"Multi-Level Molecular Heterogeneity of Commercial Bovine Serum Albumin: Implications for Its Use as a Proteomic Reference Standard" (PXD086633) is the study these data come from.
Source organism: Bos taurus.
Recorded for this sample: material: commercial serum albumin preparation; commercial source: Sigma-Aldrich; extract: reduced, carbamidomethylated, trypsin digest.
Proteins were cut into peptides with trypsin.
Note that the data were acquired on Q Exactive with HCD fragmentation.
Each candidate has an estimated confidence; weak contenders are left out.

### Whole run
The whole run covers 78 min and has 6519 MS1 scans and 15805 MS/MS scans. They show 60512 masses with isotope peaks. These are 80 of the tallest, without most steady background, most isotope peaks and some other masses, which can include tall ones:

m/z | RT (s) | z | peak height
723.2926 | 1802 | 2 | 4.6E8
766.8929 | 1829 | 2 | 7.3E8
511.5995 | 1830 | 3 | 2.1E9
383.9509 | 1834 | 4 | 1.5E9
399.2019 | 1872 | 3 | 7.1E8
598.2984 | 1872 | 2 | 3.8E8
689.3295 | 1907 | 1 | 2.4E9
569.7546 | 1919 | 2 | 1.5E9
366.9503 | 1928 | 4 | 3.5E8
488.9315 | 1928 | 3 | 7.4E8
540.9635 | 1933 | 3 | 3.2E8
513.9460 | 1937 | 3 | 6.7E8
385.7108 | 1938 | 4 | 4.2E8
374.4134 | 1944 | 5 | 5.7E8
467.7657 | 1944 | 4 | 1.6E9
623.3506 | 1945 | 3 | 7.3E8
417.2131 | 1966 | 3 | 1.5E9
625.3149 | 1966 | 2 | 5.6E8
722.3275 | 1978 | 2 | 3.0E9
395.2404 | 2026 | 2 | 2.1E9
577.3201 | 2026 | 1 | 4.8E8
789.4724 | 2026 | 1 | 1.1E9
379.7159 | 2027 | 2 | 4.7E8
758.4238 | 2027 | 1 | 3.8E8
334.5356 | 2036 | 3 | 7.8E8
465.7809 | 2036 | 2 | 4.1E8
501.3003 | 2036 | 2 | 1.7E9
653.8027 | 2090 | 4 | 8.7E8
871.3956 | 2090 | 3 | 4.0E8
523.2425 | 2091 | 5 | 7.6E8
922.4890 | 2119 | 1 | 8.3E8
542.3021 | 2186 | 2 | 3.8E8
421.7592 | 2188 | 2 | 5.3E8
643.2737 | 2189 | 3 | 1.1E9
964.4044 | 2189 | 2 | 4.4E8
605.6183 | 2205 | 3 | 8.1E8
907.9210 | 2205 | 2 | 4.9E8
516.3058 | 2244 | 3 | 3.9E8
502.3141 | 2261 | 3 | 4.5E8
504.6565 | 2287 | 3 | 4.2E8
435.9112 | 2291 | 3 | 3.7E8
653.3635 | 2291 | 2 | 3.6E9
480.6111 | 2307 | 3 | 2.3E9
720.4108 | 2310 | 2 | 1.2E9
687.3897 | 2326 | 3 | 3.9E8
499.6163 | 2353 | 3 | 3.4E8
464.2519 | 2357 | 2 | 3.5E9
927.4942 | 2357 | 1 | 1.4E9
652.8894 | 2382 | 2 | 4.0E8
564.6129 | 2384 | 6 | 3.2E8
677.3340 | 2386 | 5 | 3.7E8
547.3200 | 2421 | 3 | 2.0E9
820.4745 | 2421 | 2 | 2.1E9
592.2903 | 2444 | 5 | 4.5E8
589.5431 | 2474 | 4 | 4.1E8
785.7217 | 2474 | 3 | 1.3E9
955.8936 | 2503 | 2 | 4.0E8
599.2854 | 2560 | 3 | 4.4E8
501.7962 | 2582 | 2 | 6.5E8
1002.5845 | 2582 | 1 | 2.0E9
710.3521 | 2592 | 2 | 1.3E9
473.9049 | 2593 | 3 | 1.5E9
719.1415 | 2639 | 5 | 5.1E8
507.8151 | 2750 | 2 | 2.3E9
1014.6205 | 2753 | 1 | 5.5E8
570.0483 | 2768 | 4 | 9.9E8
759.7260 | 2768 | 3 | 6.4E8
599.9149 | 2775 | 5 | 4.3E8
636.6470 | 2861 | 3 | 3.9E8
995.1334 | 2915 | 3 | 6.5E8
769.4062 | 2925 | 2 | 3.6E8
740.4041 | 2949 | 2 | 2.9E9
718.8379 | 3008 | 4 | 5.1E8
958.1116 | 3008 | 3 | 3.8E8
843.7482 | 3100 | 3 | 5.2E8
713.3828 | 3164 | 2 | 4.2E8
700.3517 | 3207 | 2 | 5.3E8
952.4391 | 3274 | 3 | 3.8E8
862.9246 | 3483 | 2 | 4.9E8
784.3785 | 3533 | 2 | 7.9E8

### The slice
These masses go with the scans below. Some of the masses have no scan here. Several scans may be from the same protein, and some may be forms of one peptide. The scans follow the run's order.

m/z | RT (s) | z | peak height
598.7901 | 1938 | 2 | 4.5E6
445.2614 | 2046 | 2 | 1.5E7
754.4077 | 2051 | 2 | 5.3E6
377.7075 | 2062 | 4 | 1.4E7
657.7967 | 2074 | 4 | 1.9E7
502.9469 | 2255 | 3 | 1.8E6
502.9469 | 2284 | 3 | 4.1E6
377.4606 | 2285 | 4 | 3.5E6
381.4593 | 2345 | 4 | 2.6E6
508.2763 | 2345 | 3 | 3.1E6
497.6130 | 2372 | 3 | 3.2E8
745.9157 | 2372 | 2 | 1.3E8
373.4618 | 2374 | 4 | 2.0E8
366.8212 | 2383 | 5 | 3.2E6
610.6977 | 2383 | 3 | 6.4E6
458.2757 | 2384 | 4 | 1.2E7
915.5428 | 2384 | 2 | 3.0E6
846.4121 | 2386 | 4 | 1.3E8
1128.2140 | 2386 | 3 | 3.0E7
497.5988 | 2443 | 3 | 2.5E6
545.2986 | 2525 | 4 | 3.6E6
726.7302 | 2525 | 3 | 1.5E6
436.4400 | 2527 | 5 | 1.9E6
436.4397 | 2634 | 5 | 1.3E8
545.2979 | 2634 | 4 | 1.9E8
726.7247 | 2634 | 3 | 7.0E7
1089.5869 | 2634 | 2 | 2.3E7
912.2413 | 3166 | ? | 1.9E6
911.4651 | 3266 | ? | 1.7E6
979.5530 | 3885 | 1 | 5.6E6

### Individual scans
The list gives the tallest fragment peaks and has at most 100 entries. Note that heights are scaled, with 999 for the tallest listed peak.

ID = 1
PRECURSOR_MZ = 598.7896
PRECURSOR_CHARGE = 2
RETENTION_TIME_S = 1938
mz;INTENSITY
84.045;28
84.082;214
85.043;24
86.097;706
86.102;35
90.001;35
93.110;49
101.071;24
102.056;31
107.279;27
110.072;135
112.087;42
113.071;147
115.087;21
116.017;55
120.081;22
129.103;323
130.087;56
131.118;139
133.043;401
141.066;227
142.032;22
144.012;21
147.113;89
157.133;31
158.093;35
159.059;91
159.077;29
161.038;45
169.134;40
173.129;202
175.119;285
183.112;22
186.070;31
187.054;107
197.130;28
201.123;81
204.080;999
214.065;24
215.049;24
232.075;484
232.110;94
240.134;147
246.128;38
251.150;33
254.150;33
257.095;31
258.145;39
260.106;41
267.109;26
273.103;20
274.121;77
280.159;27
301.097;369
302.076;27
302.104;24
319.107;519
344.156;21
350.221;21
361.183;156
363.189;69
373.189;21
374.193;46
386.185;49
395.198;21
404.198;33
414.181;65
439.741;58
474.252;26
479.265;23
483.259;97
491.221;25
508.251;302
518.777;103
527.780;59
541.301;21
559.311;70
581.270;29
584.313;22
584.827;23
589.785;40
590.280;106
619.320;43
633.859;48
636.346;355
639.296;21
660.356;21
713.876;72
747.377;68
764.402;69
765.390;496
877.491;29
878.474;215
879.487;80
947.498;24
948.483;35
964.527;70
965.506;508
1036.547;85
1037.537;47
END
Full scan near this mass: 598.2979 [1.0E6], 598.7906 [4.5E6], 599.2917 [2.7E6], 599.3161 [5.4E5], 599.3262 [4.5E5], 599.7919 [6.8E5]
Fragment assignments: {"84.045": "immonium E-18", "84.082": "immonium K-17", "86.097": "immonium L/I", "102.056": "immonium E", "112.087": "immonium R-17", "120.081": "immonium F", "133.043": "a1", "141.066": "int AS-18", "158.093": "y1-17", "159.077": "int AS", "173.129": "int SI-28", "175.119": "y1", "183.112": "int SI-18", "201.123": "int SI", "204.080": "a2", "214.065": "b2-18", "232.075": "b2", "258.145": "int Q(deam)K", "301.097": "b3-18", "319.107": "b3", "344.156": "y3-17", "361.183": "y3", "374.193": "y6-18^2", "414.181": "b4-18", "439.741": "y7^2", "474.252": "y8-18^2", "483.259": "y8^2", "491.221": "y4-17", "508.251": "y4", "518.777": "y9^2", "589.785": "p-18^2", "590.280": "p-17^2", "619.320": "y5-17", "636.346": "y5", "747.377": "y6-18", "765.390": "y6", "878.474": "y7", "947.498": "y8-18", "948.483": "y8-17", "965.506": "y8", "1036.547": "y9"}
Best match: C(cam)ASIQ(deam)KFGER
Conf.: possible
Competing matches: C(cam)ASLQ(deam)KFGER - possible
I/L variants: identical fragment masses.
From: Albumin (ALB, P02769)

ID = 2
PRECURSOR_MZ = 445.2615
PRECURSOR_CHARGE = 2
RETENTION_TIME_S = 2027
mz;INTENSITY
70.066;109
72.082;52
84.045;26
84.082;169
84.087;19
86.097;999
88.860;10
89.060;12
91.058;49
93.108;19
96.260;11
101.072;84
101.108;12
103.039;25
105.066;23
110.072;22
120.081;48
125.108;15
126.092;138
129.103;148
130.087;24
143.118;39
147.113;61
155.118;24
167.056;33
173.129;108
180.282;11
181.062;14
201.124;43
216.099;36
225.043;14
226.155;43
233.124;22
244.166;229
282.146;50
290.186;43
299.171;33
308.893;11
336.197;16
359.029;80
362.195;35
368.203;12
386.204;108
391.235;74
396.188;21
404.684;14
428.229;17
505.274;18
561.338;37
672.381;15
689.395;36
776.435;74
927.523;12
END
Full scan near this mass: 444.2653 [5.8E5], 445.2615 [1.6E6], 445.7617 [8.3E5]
Fragment assignments: {"70.066": "immonium P", "84.045": "immonium Q-17", "84.082": "immonium K-17", "86.097": "immonium L/I", "101.072": "immonium Q", "101.108": "immonium K", "120.081": "immonium F", "126.092": "immonium K(ac)-17", "129.103": "y1-18", "130.087": "y1-17", "143.118": "immonium K(ac)", "147.113": "y1", "173.129": "a2", "201.124": "b2", "216.099": "int SQ", "226.155": "y2-18", "244.166": "y2", "299.171": "int QK(ac)", "386.204": "int SQK(ac)", "391.235": "y3", "561.338": "y4", "672.381": "y5-17", "689.395": "y5", "776.435": "y6"}
Best match: LSQK(ac)FPK
Conf.: confident
From: Albumin (ALB, P02769) (or a close relative)

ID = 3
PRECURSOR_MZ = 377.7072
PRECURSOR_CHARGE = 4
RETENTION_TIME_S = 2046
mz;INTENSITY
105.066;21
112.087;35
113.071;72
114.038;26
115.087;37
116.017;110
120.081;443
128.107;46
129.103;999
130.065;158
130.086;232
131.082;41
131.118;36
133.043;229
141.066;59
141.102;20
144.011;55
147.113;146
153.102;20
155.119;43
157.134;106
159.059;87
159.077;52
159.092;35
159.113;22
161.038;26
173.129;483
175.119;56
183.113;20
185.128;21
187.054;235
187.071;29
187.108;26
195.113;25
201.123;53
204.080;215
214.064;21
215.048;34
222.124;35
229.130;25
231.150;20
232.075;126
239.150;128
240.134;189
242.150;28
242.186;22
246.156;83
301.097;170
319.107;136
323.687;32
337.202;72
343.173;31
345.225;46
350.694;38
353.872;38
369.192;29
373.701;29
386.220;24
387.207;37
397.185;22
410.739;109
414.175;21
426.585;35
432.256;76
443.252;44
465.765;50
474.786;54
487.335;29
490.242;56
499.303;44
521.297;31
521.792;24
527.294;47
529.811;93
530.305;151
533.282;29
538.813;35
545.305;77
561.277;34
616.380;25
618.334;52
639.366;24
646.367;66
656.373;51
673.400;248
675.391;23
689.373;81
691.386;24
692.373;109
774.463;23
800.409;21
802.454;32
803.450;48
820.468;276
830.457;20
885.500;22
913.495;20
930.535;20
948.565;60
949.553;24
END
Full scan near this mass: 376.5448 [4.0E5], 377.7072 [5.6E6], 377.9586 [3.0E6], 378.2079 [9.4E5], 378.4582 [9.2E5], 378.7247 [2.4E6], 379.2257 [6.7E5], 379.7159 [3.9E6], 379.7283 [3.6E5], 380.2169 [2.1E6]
Fragment assignments: {"112.087": "immonium R-17", "120.081": "immonium F", "129.103": "y1-18", "130.086": "y1-17", "133.043": "a1", "147.113": "y1", "204.080": "a2", "214.064": "b2-18", "232.075": "b2", "242.186": "y2-18", "301.097": "b3-18", "319.107": "b3", "337.202": "y6^2", "343.173": "int GER", "410.739": "y7^2", "474.786": "y8^2", "487.335": "y4", "490.242": "int FGER", "529.811": "y9-18^2", "530.305": "y9-17^2", "538.813": "y9^2", "616.380": "y5", "656.373": "y6-17", "673.400": "y6", "802.454": "y7-18", "820.468": "y7", "948.565": "y8"}
Best match: C(cam)ASIQKFGERALK
Conf.: confident
From: Albumin (ALB, P02769)

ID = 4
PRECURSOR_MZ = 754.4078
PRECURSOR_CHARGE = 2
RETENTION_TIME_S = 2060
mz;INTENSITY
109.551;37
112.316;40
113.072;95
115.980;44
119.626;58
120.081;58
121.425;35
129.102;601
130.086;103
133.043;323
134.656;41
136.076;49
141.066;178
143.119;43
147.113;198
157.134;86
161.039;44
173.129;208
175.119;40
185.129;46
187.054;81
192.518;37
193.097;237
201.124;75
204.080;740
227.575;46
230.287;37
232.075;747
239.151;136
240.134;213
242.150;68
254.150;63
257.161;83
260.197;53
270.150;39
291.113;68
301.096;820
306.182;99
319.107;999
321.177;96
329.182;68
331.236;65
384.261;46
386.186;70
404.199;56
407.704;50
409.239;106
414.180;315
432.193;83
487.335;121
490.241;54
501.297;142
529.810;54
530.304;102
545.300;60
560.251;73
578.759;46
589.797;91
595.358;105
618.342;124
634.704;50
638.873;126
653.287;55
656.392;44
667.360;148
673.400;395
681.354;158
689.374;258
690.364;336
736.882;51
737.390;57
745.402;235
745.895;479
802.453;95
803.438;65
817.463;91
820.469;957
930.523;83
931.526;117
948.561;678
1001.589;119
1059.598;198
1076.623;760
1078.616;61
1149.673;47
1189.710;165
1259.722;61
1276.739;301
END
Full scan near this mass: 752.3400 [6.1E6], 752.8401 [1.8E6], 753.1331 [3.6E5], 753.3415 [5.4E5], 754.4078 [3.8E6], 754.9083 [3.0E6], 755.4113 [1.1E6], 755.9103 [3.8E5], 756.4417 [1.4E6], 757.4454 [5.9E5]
Same neutral mass as scan 3, at another charge and at about the same time. The peaks in common include that scan's b2, b3, y1, y4, y6, y7 and y8.
Fragment assignments: {"120.081": "immonium F", "129.102": "y1-18", "130.086": "y1-17", "133.043": "a1", "147.113": "y1", "157.134": "int AL-28", "173.129": "int SI-28", "185.129": "int AL", "201.124": "int SI", "204.080": "a2", "232.075": "b2", "242.150": "int IQ", "257.161": "int QK", "260.197": "y2", "291.113": "a3", "301.096": "b3-18", "319.107": "b3", "329.182": "int SIQ", "331.236": "y3", "404.199": "a4", "414.180": "b4-18", "432.193": "b4", "487.335": "y4", "490.241": "int FGER", "529.810": "y9-18^2", "530.304": "y9-17^2", "560.251": "b5", "595.358": "y10^2", "638.873": "y11^2", "673.400": "y6", "681.354": "b12^2", "745.402": "p-18^2", "745.895": "p-17^2", "802.453": "y7-18", "803.438": "y7-17", "820.469": "y7", "948.561": "y8", "1059.598": "y9-17", "1076.623": "y9", "1189.710": "y10", "1259.722": "y11-17", "1276.739": "y11"}
Best match: C(cam)ASIQKFGERALK
Conf.: confident
From: Albumin (ALB, P02769)

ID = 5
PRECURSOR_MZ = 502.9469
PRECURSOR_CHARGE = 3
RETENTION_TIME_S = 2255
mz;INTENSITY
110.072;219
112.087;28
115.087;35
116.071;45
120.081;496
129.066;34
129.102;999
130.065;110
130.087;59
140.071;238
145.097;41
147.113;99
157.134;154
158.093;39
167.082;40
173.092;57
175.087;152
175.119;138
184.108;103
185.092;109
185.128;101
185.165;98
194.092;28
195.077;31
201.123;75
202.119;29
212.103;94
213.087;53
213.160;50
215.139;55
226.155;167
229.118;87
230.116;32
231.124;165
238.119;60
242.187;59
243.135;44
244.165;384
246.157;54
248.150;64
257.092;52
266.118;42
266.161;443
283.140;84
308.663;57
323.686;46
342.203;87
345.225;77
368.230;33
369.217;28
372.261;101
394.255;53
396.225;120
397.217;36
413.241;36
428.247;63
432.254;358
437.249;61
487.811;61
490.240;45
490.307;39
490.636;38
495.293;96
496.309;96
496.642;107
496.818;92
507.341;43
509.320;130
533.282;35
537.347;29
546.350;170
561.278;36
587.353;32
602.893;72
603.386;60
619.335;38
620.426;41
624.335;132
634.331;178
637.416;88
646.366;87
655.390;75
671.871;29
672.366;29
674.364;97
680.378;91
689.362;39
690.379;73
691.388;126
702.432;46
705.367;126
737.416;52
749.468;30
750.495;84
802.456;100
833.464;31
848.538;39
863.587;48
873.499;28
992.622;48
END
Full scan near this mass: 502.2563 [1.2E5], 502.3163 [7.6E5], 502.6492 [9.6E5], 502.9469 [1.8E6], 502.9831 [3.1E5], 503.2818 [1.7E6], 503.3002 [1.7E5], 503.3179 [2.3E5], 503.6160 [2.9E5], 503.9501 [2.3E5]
Fragment assignments: {"112.087": "immonium R-17", "120.081": "immonium F", "158.093": "y1-17", "175.119": "y1", "246.157": "y2", "308.663": "y5-18^2", "345.225": "y3", "428.247": "b8-18^2", "432.254": "y4", "437.249": "b8^2", "490.240": "b4", "533.282": "a5", "561.278": "b5", "587.353": "y10^2", "634.331": "y5", "646.366": "a6", "671.871": "y12-17^2", "672.366": "y12-17^2+i", "674.364": "b6", "680.378": "y12^2", "705.367": "y6", "802.456": "b7", "833.464": "y7", "873.499": "b8"}
Best match: FGERALKAW(ox)SVAR
Conf.: probable
From: Albumin (ALB, P02769)

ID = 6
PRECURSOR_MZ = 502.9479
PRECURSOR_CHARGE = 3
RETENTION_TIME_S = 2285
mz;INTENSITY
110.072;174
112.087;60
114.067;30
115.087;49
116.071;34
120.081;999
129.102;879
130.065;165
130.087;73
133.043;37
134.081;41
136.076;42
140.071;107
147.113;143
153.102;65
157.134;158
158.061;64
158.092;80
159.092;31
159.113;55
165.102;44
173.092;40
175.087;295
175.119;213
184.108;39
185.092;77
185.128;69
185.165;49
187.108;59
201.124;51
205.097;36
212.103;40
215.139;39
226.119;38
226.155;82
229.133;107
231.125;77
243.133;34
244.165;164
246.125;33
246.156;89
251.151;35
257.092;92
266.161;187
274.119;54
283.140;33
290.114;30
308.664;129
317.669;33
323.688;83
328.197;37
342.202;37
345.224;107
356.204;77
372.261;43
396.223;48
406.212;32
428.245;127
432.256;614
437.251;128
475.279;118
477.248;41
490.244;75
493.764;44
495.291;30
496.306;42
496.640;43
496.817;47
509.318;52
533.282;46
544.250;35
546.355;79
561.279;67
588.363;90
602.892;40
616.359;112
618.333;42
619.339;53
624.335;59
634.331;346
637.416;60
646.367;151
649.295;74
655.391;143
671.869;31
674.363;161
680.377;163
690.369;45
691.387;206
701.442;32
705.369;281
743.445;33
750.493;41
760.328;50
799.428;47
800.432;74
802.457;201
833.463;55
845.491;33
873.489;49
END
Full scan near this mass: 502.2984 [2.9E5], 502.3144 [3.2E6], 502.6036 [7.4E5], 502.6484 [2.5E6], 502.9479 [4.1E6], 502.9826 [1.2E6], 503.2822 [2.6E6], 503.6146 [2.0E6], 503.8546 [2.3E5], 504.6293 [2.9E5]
Same precursor as scan 5 and at about the same time. The peaks in common include that scan's y1, y2, y3, y4, y5, y6, y7 and y12^2.
Fragment assignments: {"112.087": "immonium R-17", "120.081": "immonium F", "157.134": "int AL-28", "158.092": "y1-17", "159.092": "immonium W", "159.113": "int SV-28", "175.119": "y1", "185.128": "int AL", "187.108": "int SV", "205.097": "b2", "229.133": "y2-17", "246.125": "int AW(ox)-28", "246.156": "y2", "274.119": "int AW(ox)", "290.114": "int W(ox)S", "308.664": "y5-18^2", "317.669": "y5^2", "328.197": "y3-17", "345.224": "y3", "428.245": "b8-18^2", "432.256": "y4", "437.251": "b8^2", "490.244": "b4", "533.282": "a5", "544.250": "b5-17", "561.279": "b5", "634.331": "y5", "646.367": "a6", "671.869": "y12-17^2", "674.363": "b6", "680.377": "y12^2", "705.369": "y6", "802.457": "b7", "833.463": "y7", "873.489": "b8"}
Best match: FGERALKAW(ox)SVAR
Conf.: probable
From: Albumin (ALB, P02769)

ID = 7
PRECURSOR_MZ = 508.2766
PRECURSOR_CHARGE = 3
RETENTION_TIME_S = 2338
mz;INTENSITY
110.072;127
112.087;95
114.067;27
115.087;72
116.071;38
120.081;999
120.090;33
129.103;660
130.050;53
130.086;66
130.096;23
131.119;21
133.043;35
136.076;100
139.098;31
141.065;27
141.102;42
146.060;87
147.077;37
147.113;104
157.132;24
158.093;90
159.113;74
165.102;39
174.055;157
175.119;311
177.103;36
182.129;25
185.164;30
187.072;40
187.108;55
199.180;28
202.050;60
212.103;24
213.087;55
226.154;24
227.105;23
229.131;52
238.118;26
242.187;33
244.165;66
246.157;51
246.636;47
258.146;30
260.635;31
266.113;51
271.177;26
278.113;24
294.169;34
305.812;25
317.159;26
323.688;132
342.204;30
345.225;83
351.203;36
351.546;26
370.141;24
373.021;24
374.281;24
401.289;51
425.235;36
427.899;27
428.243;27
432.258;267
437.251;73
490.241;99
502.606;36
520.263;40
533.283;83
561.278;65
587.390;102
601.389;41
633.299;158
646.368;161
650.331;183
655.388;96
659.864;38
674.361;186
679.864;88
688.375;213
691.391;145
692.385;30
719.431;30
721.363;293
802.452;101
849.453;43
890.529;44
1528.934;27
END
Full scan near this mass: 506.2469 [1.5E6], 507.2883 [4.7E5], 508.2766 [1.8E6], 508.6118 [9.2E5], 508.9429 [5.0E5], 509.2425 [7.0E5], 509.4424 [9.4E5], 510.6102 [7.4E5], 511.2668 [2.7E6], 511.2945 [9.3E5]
Relative to scan 6, the neutral mass is about 15.99 Da heavier. The peaks in common include scan 6's b5, b6, b7, b8^2, y1, y2, y3 and y4. Shifted by that mass, divided by the ion's charge: that scan's y5 to 650.331, y6 to 721.363, y7 to 849.453, y12^2 to 688.375.
Fragment assignments: {"112.087": "immonium R-17", "120.081": "immonium F", "158.093": "y1-17", "159.113": "int SV-28", "175.119": "y1", "177.103": "a2", "187.072": "int GE", "187.108": "int SV", "229.131": "y2-17", "242.187": "int LK", "246.157": "y2", "258.146": "int SVA", "345.225": "y3", "425.235": "y7^2", "428.243": "b8-18^2", "432.258": "y4", "437.251": "b8^2", "490.241": "b4", "502.606": "p-17^3", "533.283": "a5", "561.278": "b5", "633.299": "y5-17", "646.368": "a6", "650.331": "y5", "659.864": "y11^2", "674.361": "b6", "679.864": "y12-17^2", "688.375": "y12^2", "721.363": "y6", "802.452": "b7", "849.453": "y7"}
Best match: FGERALKAW(diox)SVAR
Conf.: probable
From: Albumin (ALB, P02769)

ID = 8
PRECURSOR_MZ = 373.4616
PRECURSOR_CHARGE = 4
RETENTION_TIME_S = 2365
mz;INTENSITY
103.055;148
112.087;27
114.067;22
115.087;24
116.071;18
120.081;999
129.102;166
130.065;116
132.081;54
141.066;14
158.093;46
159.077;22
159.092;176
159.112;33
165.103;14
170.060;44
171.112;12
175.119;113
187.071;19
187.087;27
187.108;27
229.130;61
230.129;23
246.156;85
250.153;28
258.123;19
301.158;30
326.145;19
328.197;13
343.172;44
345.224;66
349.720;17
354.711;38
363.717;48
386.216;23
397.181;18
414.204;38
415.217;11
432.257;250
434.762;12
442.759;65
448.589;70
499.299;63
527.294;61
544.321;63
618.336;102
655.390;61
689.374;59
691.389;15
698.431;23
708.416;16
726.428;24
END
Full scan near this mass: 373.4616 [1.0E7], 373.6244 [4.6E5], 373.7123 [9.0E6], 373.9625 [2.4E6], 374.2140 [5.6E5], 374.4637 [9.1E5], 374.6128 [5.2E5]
Against scan 5, this peptide measures about 16.00 Da lighter. Recurring here: that scan's y1, y2, y3 and y4. Shifted by that mass: that scan's y5 to 618.336, y6 to 689.374.
Fragment assignments: {"112.087": "immonium R-17", "120.081": "immonium F", "158.093": "y1-17", "159.077": "int GE-28", "159.092": "immonium W", "159.112": "int SV-28", "171.112": "int VA", "175.119": "y1", "187.071": "int GE", "187.087": "b2-18", "187.108": "int SV", "229.130": "y2-17", "230.129": "int AW-28", "246.156": "y2", "258.123": "int AW", "301.158": "y5-17^2", "328.197": "y3-17", "343.172": "int GER", "345.224": "y3", "432.257": "y4", "448.589": "y12^3", "618.336": "y5", "689.374": "y6"}
Best match: FGERALKAWSVAR
Conf.: confident
From: Albumin (ALB, P02769)

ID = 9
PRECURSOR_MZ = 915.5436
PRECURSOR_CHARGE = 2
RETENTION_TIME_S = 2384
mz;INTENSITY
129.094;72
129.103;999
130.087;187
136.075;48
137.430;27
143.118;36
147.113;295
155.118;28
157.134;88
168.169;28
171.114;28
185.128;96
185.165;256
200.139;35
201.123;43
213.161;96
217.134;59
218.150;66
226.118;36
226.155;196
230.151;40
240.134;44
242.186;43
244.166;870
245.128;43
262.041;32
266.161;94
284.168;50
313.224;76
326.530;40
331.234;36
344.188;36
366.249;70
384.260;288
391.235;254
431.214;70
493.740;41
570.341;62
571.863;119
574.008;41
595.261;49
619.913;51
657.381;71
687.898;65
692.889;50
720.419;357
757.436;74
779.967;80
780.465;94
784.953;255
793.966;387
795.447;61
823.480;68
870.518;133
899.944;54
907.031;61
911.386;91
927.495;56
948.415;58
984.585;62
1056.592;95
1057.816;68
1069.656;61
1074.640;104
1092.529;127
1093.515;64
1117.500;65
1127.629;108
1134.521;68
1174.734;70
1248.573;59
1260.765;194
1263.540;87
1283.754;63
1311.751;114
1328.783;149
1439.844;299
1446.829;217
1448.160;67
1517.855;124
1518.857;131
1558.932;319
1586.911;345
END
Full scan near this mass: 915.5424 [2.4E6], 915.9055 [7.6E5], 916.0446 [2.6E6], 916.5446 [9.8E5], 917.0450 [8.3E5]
Relative to scan 2, the neutral mass is about 940.56 Da heavier. The peaks in common include scan 2's y1, y2 and y3.
Fragment assignments: {"129.103": "y1-18", "130.087": "y1-17", "143.118": "int VA-28", "147.113": "y1", "157.134": "a2", "171.114": "int VA", "185.128": "b2", "200.139": "int KA", "201.123": "int LS", "217.134": "int FP-28", "226.155": "y2-18", "242.186": "int LK", "244.166": "y2", "245.128": "int FP", "313.224": "b3", "366.249": "b4-18", "384.260": "b4", "391.235": "y3", "570.341": "b5", "657.381": "b6", "720.419": "b13^2", "784.953": "b14-18^2", "793.966": "b14^2", "823.480": "y14^2", "907.031": "p-17^2", "1074.640": "y9", "1283.754": "a12", "1311.751": "b12", "1439.844": "b13", "1446.829": "y12", "1517.855": "y13", "1518.857": "y13+i", "1586.911": "b14"}
Best match: ALKAWSVARLSQKFPK
Conf.: confident
From: Albumin (ALB, P02769)

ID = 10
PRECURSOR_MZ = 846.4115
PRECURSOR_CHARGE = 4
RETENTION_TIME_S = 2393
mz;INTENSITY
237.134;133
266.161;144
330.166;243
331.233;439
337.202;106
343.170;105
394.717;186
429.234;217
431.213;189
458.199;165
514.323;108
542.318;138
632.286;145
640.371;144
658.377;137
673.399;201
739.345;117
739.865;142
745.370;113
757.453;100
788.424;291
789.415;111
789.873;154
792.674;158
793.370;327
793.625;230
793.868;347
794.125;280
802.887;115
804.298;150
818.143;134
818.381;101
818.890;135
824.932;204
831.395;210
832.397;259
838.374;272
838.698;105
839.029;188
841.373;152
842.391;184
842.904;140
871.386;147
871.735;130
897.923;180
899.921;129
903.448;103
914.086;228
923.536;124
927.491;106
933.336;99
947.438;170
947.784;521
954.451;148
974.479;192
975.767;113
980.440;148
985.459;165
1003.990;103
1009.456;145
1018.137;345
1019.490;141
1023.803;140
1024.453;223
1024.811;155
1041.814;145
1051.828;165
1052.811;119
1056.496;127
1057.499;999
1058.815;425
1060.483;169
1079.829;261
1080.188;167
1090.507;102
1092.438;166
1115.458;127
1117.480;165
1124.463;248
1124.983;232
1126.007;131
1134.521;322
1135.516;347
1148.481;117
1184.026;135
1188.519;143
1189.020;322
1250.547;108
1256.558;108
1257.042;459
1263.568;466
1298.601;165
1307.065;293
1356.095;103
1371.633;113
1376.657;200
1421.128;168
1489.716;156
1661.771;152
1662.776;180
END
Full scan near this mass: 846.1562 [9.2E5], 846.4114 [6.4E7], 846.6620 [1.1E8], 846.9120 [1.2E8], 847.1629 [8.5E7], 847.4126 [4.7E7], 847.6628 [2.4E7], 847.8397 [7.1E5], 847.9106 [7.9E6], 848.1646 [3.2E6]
Fragment assignments: {"237.134": "int VH", "266.161": "int HK", "330.166": "int TDL", "331.233": "y3", "337.202": "y6^2", "343.170": "int DRA", "394.717": "y7^2", "429.234": "b4", "431.213": "int TDLT", "458.199": "int ADDR", "514.323": "a5", "542.318": "b5", "632.286": "y11^2", "673.399": "y6", "745.370": "y13^2", "788.424": "y7", "792.674": "y20^3", "793.370": "y27^4", "793.625": "y27^4+i", "793.868": "y14-18^2", "802.887": "y14^2", "831.395": "y15^2", "838.374": "y21^3", "871.386": "y22^3", "899.921": "y16^2", "903.448": "y8", "914.086": "y23^3", "947.438": "b16^2", "947.784": "y24^3", "974.479": "y9", "985.459": "y25^3", "1003.990": "b17^2", "1018.137": "b26^3", "1023.803": "y26^3", "1057.499": "y27^3", "1090.507": "y28^3", "1115.458": "y19-18^2", "1117.480": "y10-17", "1124.463": "y19^2", "1134.521": "y10", "1135.516": "y10+i", "1188.519": "y20^2", "1189.020": "y20^2+i", "1257.042": "y21^2", "1263.568": "y11", "1376.657": "y12", "1489.716": "y13", "1661.771": "y15", "1662.776": "y15+i"}
Best match: LVTDLTKVHKEC(cam)C(cam)HGDLLEC(cam)ADDRADLAK
Conf.: confident
From: Albumin (ALB, P02769)

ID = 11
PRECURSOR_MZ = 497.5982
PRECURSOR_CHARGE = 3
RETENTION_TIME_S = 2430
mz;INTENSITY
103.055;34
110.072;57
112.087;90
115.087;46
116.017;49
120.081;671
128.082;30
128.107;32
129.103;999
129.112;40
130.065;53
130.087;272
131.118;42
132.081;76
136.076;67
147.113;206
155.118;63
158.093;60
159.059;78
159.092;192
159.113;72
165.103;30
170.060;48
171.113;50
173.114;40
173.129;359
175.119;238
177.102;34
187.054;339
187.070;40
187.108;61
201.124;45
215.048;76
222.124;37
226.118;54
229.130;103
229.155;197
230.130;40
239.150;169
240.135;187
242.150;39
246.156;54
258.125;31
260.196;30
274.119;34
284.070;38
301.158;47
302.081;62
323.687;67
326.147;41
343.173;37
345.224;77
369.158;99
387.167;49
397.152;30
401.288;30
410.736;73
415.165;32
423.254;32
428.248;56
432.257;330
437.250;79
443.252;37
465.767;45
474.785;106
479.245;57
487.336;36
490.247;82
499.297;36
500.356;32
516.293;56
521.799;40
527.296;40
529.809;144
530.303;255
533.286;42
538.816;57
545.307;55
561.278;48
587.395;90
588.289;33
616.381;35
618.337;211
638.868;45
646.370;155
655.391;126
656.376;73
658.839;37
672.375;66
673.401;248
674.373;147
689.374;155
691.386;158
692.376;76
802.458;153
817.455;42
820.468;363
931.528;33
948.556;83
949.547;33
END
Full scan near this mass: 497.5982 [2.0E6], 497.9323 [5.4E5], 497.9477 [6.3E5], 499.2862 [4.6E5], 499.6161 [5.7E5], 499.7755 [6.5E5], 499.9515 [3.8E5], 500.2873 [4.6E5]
Against scan 3, the neutral mass is about 17.03 Da lighter. Shared peaks include scan 3's y4, y5, y6, y7, y7^2, y8, y8^2 and y9^2. Shifted by that mass: scan 3's b2 to 215.048, b3 to 302.081.
Fragment assignments: {"112.087": "immonium R-17", "116.017": "a1", "120.081": "immonium F", "129.103": "y1-18", "129.112": "immonium R", "130.087": "y1-17", "147.113": "y1", "187.054": "a2", "215.048": "b2", "260.196": "y2", "284.070": "b3-18", "302.081": "b3", "343.173": "int GER", "397.152": "b4-18", "410.736": "y7^2", "415.165": "b4", "474.785": "y8^2", "487.336": "y4", "529.809": "y9-18^2", "530.303": "y9-17^2", "538.816": "y9^2", "616.381": "y5", "638.868": "y11^2", "655.391": "y6-18", "656.376": "y6-17", "673.401": "y6", "802.458": "y7-18", "820.468": "y7", "931.528": "y8-17", "948.556": "y8"}
Best match: C(pyrocam)ASIQKFGERALK
Conf.: likely
From: Albumin (ALB, P02769), if the peptide is right

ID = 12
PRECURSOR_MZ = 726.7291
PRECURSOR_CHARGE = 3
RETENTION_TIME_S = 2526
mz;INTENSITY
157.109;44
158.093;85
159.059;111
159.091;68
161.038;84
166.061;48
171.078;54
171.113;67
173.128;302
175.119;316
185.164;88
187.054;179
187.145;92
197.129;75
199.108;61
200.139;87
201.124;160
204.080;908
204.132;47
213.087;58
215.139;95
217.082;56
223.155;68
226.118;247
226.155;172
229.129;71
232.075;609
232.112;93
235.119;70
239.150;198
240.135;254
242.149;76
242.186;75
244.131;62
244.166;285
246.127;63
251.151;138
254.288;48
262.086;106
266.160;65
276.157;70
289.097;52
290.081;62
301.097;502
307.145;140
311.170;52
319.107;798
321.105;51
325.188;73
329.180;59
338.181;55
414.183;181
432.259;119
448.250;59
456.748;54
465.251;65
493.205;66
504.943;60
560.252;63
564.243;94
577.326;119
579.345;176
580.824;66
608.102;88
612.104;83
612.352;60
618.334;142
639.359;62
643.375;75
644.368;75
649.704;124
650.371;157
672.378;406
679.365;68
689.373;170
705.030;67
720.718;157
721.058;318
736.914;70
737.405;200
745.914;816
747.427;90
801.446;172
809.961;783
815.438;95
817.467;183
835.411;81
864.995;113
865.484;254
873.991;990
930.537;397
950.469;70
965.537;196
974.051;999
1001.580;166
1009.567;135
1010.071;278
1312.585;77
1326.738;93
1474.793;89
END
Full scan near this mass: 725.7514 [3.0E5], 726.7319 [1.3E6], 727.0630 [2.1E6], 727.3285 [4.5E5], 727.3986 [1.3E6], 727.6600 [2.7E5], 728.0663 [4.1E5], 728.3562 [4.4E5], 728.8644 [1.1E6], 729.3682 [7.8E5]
Compared with scan 4, the neutral mass is about 670.36 Da heavier. Recurring here: scan 4's b2, b3 and b5. Shifted by that mass, divided by the ion's charge: that scan's y1 to 817.467 (y7 here), y3 to 1001.580 (y9 here), y11^2 to 974.051 (y17^2 here).
Fragment assignments: {"157.109": "y1-18", "158.093": "y1-17", "159.091": "immonium W", "171.113": "int VA", "173.128": "int SI-28", "175.119": "y1", "200.139": "int KA", "201.124": "int SI", "204.080": "a2", "229.129": "y2-17", "232.075": "b2", "242.149": "int IQ", "242.186": "int LK", "301.097": "b3-18", "311.170": "int SIQ-18", "319.107": "b3", "329.180": "int SIQ", "414.183": "b4-18", "432.259": "y4", "560.252": "b5", "579.345": "y10^2", "618.334": "y5", "649.704": "y17^3", "672.378": "y12^2", "689.373": "y6", "720.718": "p-18^3", "721.058": "p-18^3+i", "736.914": "y13-18^2", "737.405": "y13-17^2", "745.914": "y13^2", "801.446": "y14-17^2", "809.961": "y14^2", "817.467": "y7", "835.411": "b7", "864.995": "y15-18^2", "865.484": "y15-17^2", "873.991": "y15^2", "965.537": "y17-17^2", "974.051": "y17^2", "1001.580": "y9", "1009.567": "y18^2", "1010.071": "y18^2+i", "1326.738": "y12-17"}
Best match: C(cam)ASIQKFGERALKAWSVAR
Conf.: confident
From: Albumin (ALB, P02769)

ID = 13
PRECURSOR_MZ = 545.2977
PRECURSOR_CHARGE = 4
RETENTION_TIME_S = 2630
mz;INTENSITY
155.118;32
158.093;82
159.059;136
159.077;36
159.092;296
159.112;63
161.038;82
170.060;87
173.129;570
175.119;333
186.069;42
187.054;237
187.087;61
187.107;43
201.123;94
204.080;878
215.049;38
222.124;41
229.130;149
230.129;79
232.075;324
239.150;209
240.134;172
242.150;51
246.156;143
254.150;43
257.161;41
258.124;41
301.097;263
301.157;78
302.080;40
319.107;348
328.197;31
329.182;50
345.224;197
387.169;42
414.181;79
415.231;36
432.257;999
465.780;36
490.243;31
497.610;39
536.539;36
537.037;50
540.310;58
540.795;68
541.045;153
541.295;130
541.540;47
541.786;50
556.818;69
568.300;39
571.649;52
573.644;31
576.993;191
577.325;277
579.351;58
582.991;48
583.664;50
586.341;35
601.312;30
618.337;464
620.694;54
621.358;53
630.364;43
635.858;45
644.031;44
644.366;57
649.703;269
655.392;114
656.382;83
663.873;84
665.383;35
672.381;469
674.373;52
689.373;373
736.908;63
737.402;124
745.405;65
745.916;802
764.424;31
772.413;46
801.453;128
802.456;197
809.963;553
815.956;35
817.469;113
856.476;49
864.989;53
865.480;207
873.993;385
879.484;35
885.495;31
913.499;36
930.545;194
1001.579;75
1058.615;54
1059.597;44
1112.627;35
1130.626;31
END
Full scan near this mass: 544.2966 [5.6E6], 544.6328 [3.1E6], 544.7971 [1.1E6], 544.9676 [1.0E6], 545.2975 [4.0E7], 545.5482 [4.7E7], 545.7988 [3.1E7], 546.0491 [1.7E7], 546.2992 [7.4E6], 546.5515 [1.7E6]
Same neutral mass as scan 12, in a different charge state, but 2 min later. Recurring here: scan 12's y6, y7, y10^2, y12^2, y13^2, y14^2, y15^2 and y17^3.
Fragment assignments: {"158.093": "y1-17", "159.077": "int AS", "159.092": "immonium W", "159.112": "int SV-28", "173.129": "int SI-28", "175.119": "y1", "187.107": "int SV", "201.123": "int SI", "204.080": "a2", "229.130": "y2-17", "230.129": "int AW-28", "232.075": "b2", "242.150": "int IQ", "246.156": "y2", "257.161": "int QK", "258.124": "int AW", "301.097": "b3-18", "301.157": "y5-17^2", "319.107": "b3", "328.197": "y3-17", "329.182": "int SIQ", "345.224": "y3", "414.181": "b4-18", "415.231": "y4-17", "432.257": "y4", "465.780": "y8^2", "490.243": "int FGER", "497.610": "y13^3", "540.310": "y14^3", "540.795": "p-18^4", "541.045": "p-17^4", "541.295": "p-17^4+i", "579.351": "y10^2", "601.312": "y5-17", "618.337": "y5", "620.694": "y16^3", "649.703": "y17^3", "663.873": "y12-17^2", "672.381": "y12^2", "689.373": "y6", "736.908": "y13-18^2", "737.402": "y13-17^2", "745.405": "b13^2", "745.916": "y13^2", "772.413": "b14-17^2", "801.453": "y14-17^2", "809.963": "y14^2", "817.469": "y7", "864.989": "y15-18^2", "865.480": "y15-17^2", "873.993": "y15^2", "930.545": "y8"}
Best match: C(cam)ASIQKFGERALKAWSVAR
Conf.: confident
From: Albumin (ALB, P02769)

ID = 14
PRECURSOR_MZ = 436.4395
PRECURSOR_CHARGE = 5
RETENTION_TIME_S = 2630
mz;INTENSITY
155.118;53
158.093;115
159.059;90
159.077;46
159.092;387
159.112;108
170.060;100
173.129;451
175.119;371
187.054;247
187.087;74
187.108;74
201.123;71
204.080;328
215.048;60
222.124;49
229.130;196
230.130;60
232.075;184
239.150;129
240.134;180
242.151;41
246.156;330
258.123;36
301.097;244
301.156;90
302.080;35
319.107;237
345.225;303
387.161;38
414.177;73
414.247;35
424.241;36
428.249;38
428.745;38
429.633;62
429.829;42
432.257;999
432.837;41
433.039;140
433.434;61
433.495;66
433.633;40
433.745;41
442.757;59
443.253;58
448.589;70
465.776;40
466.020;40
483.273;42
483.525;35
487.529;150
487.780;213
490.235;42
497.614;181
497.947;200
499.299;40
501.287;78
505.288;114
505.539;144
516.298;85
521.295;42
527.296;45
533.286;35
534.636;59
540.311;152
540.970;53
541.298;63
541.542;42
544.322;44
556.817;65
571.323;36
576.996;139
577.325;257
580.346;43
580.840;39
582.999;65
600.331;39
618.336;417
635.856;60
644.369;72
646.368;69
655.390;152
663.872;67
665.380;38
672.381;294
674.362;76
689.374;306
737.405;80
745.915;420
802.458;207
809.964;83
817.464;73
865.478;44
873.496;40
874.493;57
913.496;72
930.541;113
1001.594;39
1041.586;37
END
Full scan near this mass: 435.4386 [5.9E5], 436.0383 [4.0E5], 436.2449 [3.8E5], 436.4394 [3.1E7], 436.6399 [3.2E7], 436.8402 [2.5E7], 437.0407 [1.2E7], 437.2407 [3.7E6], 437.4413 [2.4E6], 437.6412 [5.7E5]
The same neutral mass as scan 13, at another charge and at about the same time. The peaks in common include scan 13's y6, y7, y8^2, y12^2, y13^2, y13^3, y14^2 and y14^3.
Fragment assignments: {"158.093": "y1-17", "159.077": "int AS", "159.092": "immonium W", "159.112": "int SV-28", "173.129": "int SI-28", "175.119": "y1", "187.108": "int SV", "201.123": "int SI", "204.080": "a2", "229.130": "y2-17", "230.130": "int AW-28", "232.075": "b2", "242.151": "int IQ", "246.156": "y2", "258.123": "int AW", "301.097": "b3-18", "301.156": "y5-17^2", "319.107": "b3", "345.225": "y3", "414.177": "b4-18", "414.247": "y4-18", "432.257": "y4", "432.837": "p-18^5", "448.589": "y12^3", "465.776": "y8^2", "497.614": "y13^3", "497.947": "y13^3+i", "499.299": "int LKAW", "540.311": "y14^3", "582.999": "y15^3", "600.331": "y5-18", "618.336": "y5", "663.872": "y12-17^2", "672.381": "y12^2", "689.374": "y6", "737.405": "y13-17^2", "745.915": "y13^2", "809.964": "y14^2", "817.464": "y7", "865.478": "y15-17^2", "1001.594": "y9"}
Best match: C(cam)ASIQKFGERALKAWSVAR
Conf.: confident
From: Albumin (ALB, P02769)

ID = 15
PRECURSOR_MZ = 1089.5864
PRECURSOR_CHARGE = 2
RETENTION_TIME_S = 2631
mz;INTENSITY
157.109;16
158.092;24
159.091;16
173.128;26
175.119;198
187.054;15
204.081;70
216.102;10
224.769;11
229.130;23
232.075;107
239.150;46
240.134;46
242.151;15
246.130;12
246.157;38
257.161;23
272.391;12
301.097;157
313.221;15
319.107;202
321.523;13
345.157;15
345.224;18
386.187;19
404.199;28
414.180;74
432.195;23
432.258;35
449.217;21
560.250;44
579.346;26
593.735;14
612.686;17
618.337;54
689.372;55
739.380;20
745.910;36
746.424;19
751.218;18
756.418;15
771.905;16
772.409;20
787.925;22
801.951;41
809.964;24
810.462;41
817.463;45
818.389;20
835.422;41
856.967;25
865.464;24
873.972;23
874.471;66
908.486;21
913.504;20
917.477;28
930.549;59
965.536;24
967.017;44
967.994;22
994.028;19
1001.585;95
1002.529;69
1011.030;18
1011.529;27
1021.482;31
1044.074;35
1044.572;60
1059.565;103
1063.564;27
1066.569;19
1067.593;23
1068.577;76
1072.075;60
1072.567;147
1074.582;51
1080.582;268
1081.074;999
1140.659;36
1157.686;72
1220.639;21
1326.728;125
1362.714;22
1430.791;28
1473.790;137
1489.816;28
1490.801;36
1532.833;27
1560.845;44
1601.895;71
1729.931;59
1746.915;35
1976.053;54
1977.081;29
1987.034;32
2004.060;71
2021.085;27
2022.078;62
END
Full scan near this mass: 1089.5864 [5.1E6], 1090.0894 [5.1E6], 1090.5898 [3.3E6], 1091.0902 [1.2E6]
Same neutral mass as scan 14, at another charge and at about the same time. Recurring here: that scan's y3, y4, y5, y6, y7, y9, y13^2 and y14^2.
Fragment assignments: {"157.109": "y1-18", "158.092": "y1-17", "159.091": "immonium W", "175.119": "y1", "204.081": "a2", "229.130": "y2-17", "232.075": "b2", "242.151": "int IQ", "246.157": "y2", "257.161": "int QK", "301.097": "b3-18", "319.107": "b3", "345.157": "int AWS", "345.224": "y3", "404.199": "a4", "414.180": "b4-18", "432.195": "b4", "432.258": "y4", "560.250": "b5", "579.346": "y10^2", "618.337": "y5", "689.372": "y6", "745.910": "y13^2", "771.905": "b14-18^2", "772.409": "b14-17^2", "809.964": "y14^2", "810.462": "y14^2+i", "817.463": "y7", "818.389": "b7-17", "835.422": "b7", "865.464": "y15-17^2", "873.972": "b15^2", "908.486": "b16-18^2", "917.477": "b16^2", "930.549": "y8", "965.536": "y17-17^2", "967.017": "b17^2", "994.028": "b18-17^2", "1001.585": "y9", "1002.529": "b18^2", "1021.482": "b9", "1080.582": "p-18^2", "1081.074": "p-17^2", "1140.659": "y10-17", "1157.686": "y10", "1326.728": "y12-17", "1473.790": "y13-17", "1489.816": "b13", "1490.801": "y13", "1532.833": "a14", "1560.845": "b14", "1601.895": "y14-17", "1729.931": "y15-17", "1746.915": "b15", "1976.053": "a18", "1987.034": "b18-17", "2004.060": "b18"}
Best match: C(cam)ASIQKFGERALKAWSVAR
Conf.: confident
From: Albumin (ALB, P02769)

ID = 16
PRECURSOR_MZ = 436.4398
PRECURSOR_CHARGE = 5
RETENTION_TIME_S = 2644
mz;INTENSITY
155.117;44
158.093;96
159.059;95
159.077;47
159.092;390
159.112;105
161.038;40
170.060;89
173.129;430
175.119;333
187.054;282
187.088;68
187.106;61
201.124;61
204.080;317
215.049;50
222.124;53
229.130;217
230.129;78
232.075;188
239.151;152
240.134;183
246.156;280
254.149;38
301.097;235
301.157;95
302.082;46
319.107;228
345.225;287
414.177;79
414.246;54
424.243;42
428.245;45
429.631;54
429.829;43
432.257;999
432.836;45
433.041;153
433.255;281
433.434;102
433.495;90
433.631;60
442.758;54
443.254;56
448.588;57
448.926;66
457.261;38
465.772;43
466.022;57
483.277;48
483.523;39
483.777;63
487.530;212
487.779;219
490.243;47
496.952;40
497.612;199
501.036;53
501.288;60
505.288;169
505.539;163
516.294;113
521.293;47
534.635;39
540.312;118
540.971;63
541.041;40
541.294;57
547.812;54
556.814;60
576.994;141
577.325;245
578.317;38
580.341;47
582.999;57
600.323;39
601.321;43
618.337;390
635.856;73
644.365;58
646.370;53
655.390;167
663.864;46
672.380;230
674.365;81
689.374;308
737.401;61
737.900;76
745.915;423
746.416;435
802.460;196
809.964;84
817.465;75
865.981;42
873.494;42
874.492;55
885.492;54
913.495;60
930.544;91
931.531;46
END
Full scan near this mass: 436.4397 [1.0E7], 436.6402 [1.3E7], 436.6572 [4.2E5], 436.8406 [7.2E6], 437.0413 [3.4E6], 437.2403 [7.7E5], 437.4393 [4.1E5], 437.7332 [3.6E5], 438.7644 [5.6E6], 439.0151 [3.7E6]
The same neutral mass as scan 13, at another charge and at about the same time. Recurring here: that scan's y6, y7, y8, y12^2, y13^2, y13^3, y14^2 and y14^3.
Fragment assignments: {"158.093": "y1-17", "159.077": "int AS", "159.092": "immonium W", "159.112": "int SV-28", "173.129": "int SI-28", "175.119": "y1", "187.106": "int SV", "201.124": "int SI", "204.080": "a2", "229.130": "y2-17", "232.075": "b2", "246.156": "y2", "301.097": "b3-18", "301.157": "y5-17^2", "319.107": "b3", "345.225": "y3", "414.177": "b4-18", "414.246": "y4-18", "432.257": "y4", "432.836": "p-18^5", "448.588": "y12^3", "448.926": "y12^3+i", "490.243": "int FGER", "497.612": "y13^3", "540.312": "y14^3", "582.999": "y15^3", "600.323": "y5-18", "618.337": "y5", "663.864": "y12-17^2", "672.380": "y12^2", "689.374": "y6", "737.401": "y13-17^2", "737.900": "y13-17^2+i", "745.915": "y13^2", "746.416": "y13^2+i", "809.964": "y14^2", "817.465": "y7", "930.544": "y8"}
Best match: C(cam)ASIQKFGERALKAWSVAR
Conf.: confident
From: Albumin (ALB, P02769)

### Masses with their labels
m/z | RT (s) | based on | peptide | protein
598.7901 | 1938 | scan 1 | C(cam)ASIQ(deam)KFGER (I or L uncertain) | ALB
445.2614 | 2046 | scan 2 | LSQK(ac)FPK | ALB (or a close relative)
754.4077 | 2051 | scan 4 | C(cam)ASIQKFGERALK | ALB
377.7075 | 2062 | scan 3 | C(cam)ASIQKFGERALK | ALB
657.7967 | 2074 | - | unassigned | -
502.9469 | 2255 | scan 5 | FGERALKAW(ox)SVAR | ALB
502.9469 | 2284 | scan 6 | FGERALKAW(ox)SVAR | ALB
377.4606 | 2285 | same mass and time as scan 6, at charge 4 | FGERALKAW(ox)SVAR | ALB
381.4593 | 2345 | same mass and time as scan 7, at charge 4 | FGERALKAW(diox)SVAR | ALB
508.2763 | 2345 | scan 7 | FGERALKAW(diox)SVAR | ALB
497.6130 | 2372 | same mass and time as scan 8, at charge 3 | FGERALKAWSVAR | ALB
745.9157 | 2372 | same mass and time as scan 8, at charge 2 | FGERALKAWSVAR | ALB
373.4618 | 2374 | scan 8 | FGERALKAWSVAR | ALB
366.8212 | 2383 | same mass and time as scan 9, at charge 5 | ALKAWSVARLSQKFPK | ALB
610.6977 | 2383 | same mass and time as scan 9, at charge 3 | ALKAWSVARLSQKFPK | ALB
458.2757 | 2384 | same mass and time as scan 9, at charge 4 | ALKAWSVARLSQKFPK | ALB
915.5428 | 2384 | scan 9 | ALKAWSVARLSQKFPK | ALB
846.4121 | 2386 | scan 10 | LVTDLTKVHKEC(cam)C(cam)HGDLLEC(cam)ADDRADLAK | ALB
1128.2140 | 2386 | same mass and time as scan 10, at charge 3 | LVTDLTKVHKEC(cam)C(cam)HGDLLEC(cam)ADDRADLAK | ALB
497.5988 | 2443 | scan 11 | C(pyrocam)ASIQKFGERALK (uncertain) | ALB, if the peptide is right
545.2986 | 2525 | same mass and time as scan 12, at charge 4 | C(cam)ASIQKFGERALKAWSVAR | ALB
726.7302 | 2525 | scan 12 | C(cam)ASIQKFGERALKAWSVAR | ALB
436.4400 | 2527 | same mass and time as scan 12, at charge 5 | C(cam)ASIQKFGERALKAWSVAR | ALB
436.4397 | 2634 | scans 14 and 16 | C(cam)ASIQKFGERALKAWSVAR | ALB
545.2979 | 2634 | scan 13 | C(cam)ASIQKFGERALKAWSVAR | ALB
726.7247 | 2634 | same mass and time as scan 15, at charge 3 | C(cam)ASIQKFGERALKAWSVAR | ALB
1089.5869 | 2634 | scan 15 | C(cam)ASIQKFGERALKAWSVAR | ALB
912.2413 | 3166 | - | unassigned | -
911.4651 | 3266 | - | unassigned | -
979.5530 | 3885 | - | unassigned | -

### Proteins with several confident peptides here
- Scans 1, 2, 3, 4, 5, 6, 7, 8, 9, 10, 12, 13, 14, 15 and 16: 7 peptides of Albumin (ALB, P02769). These scans cover residues 223-248 and 257-285 of its 607 residues. 1 of the peptides could also come from a close relative. Scan 11 may belong here too.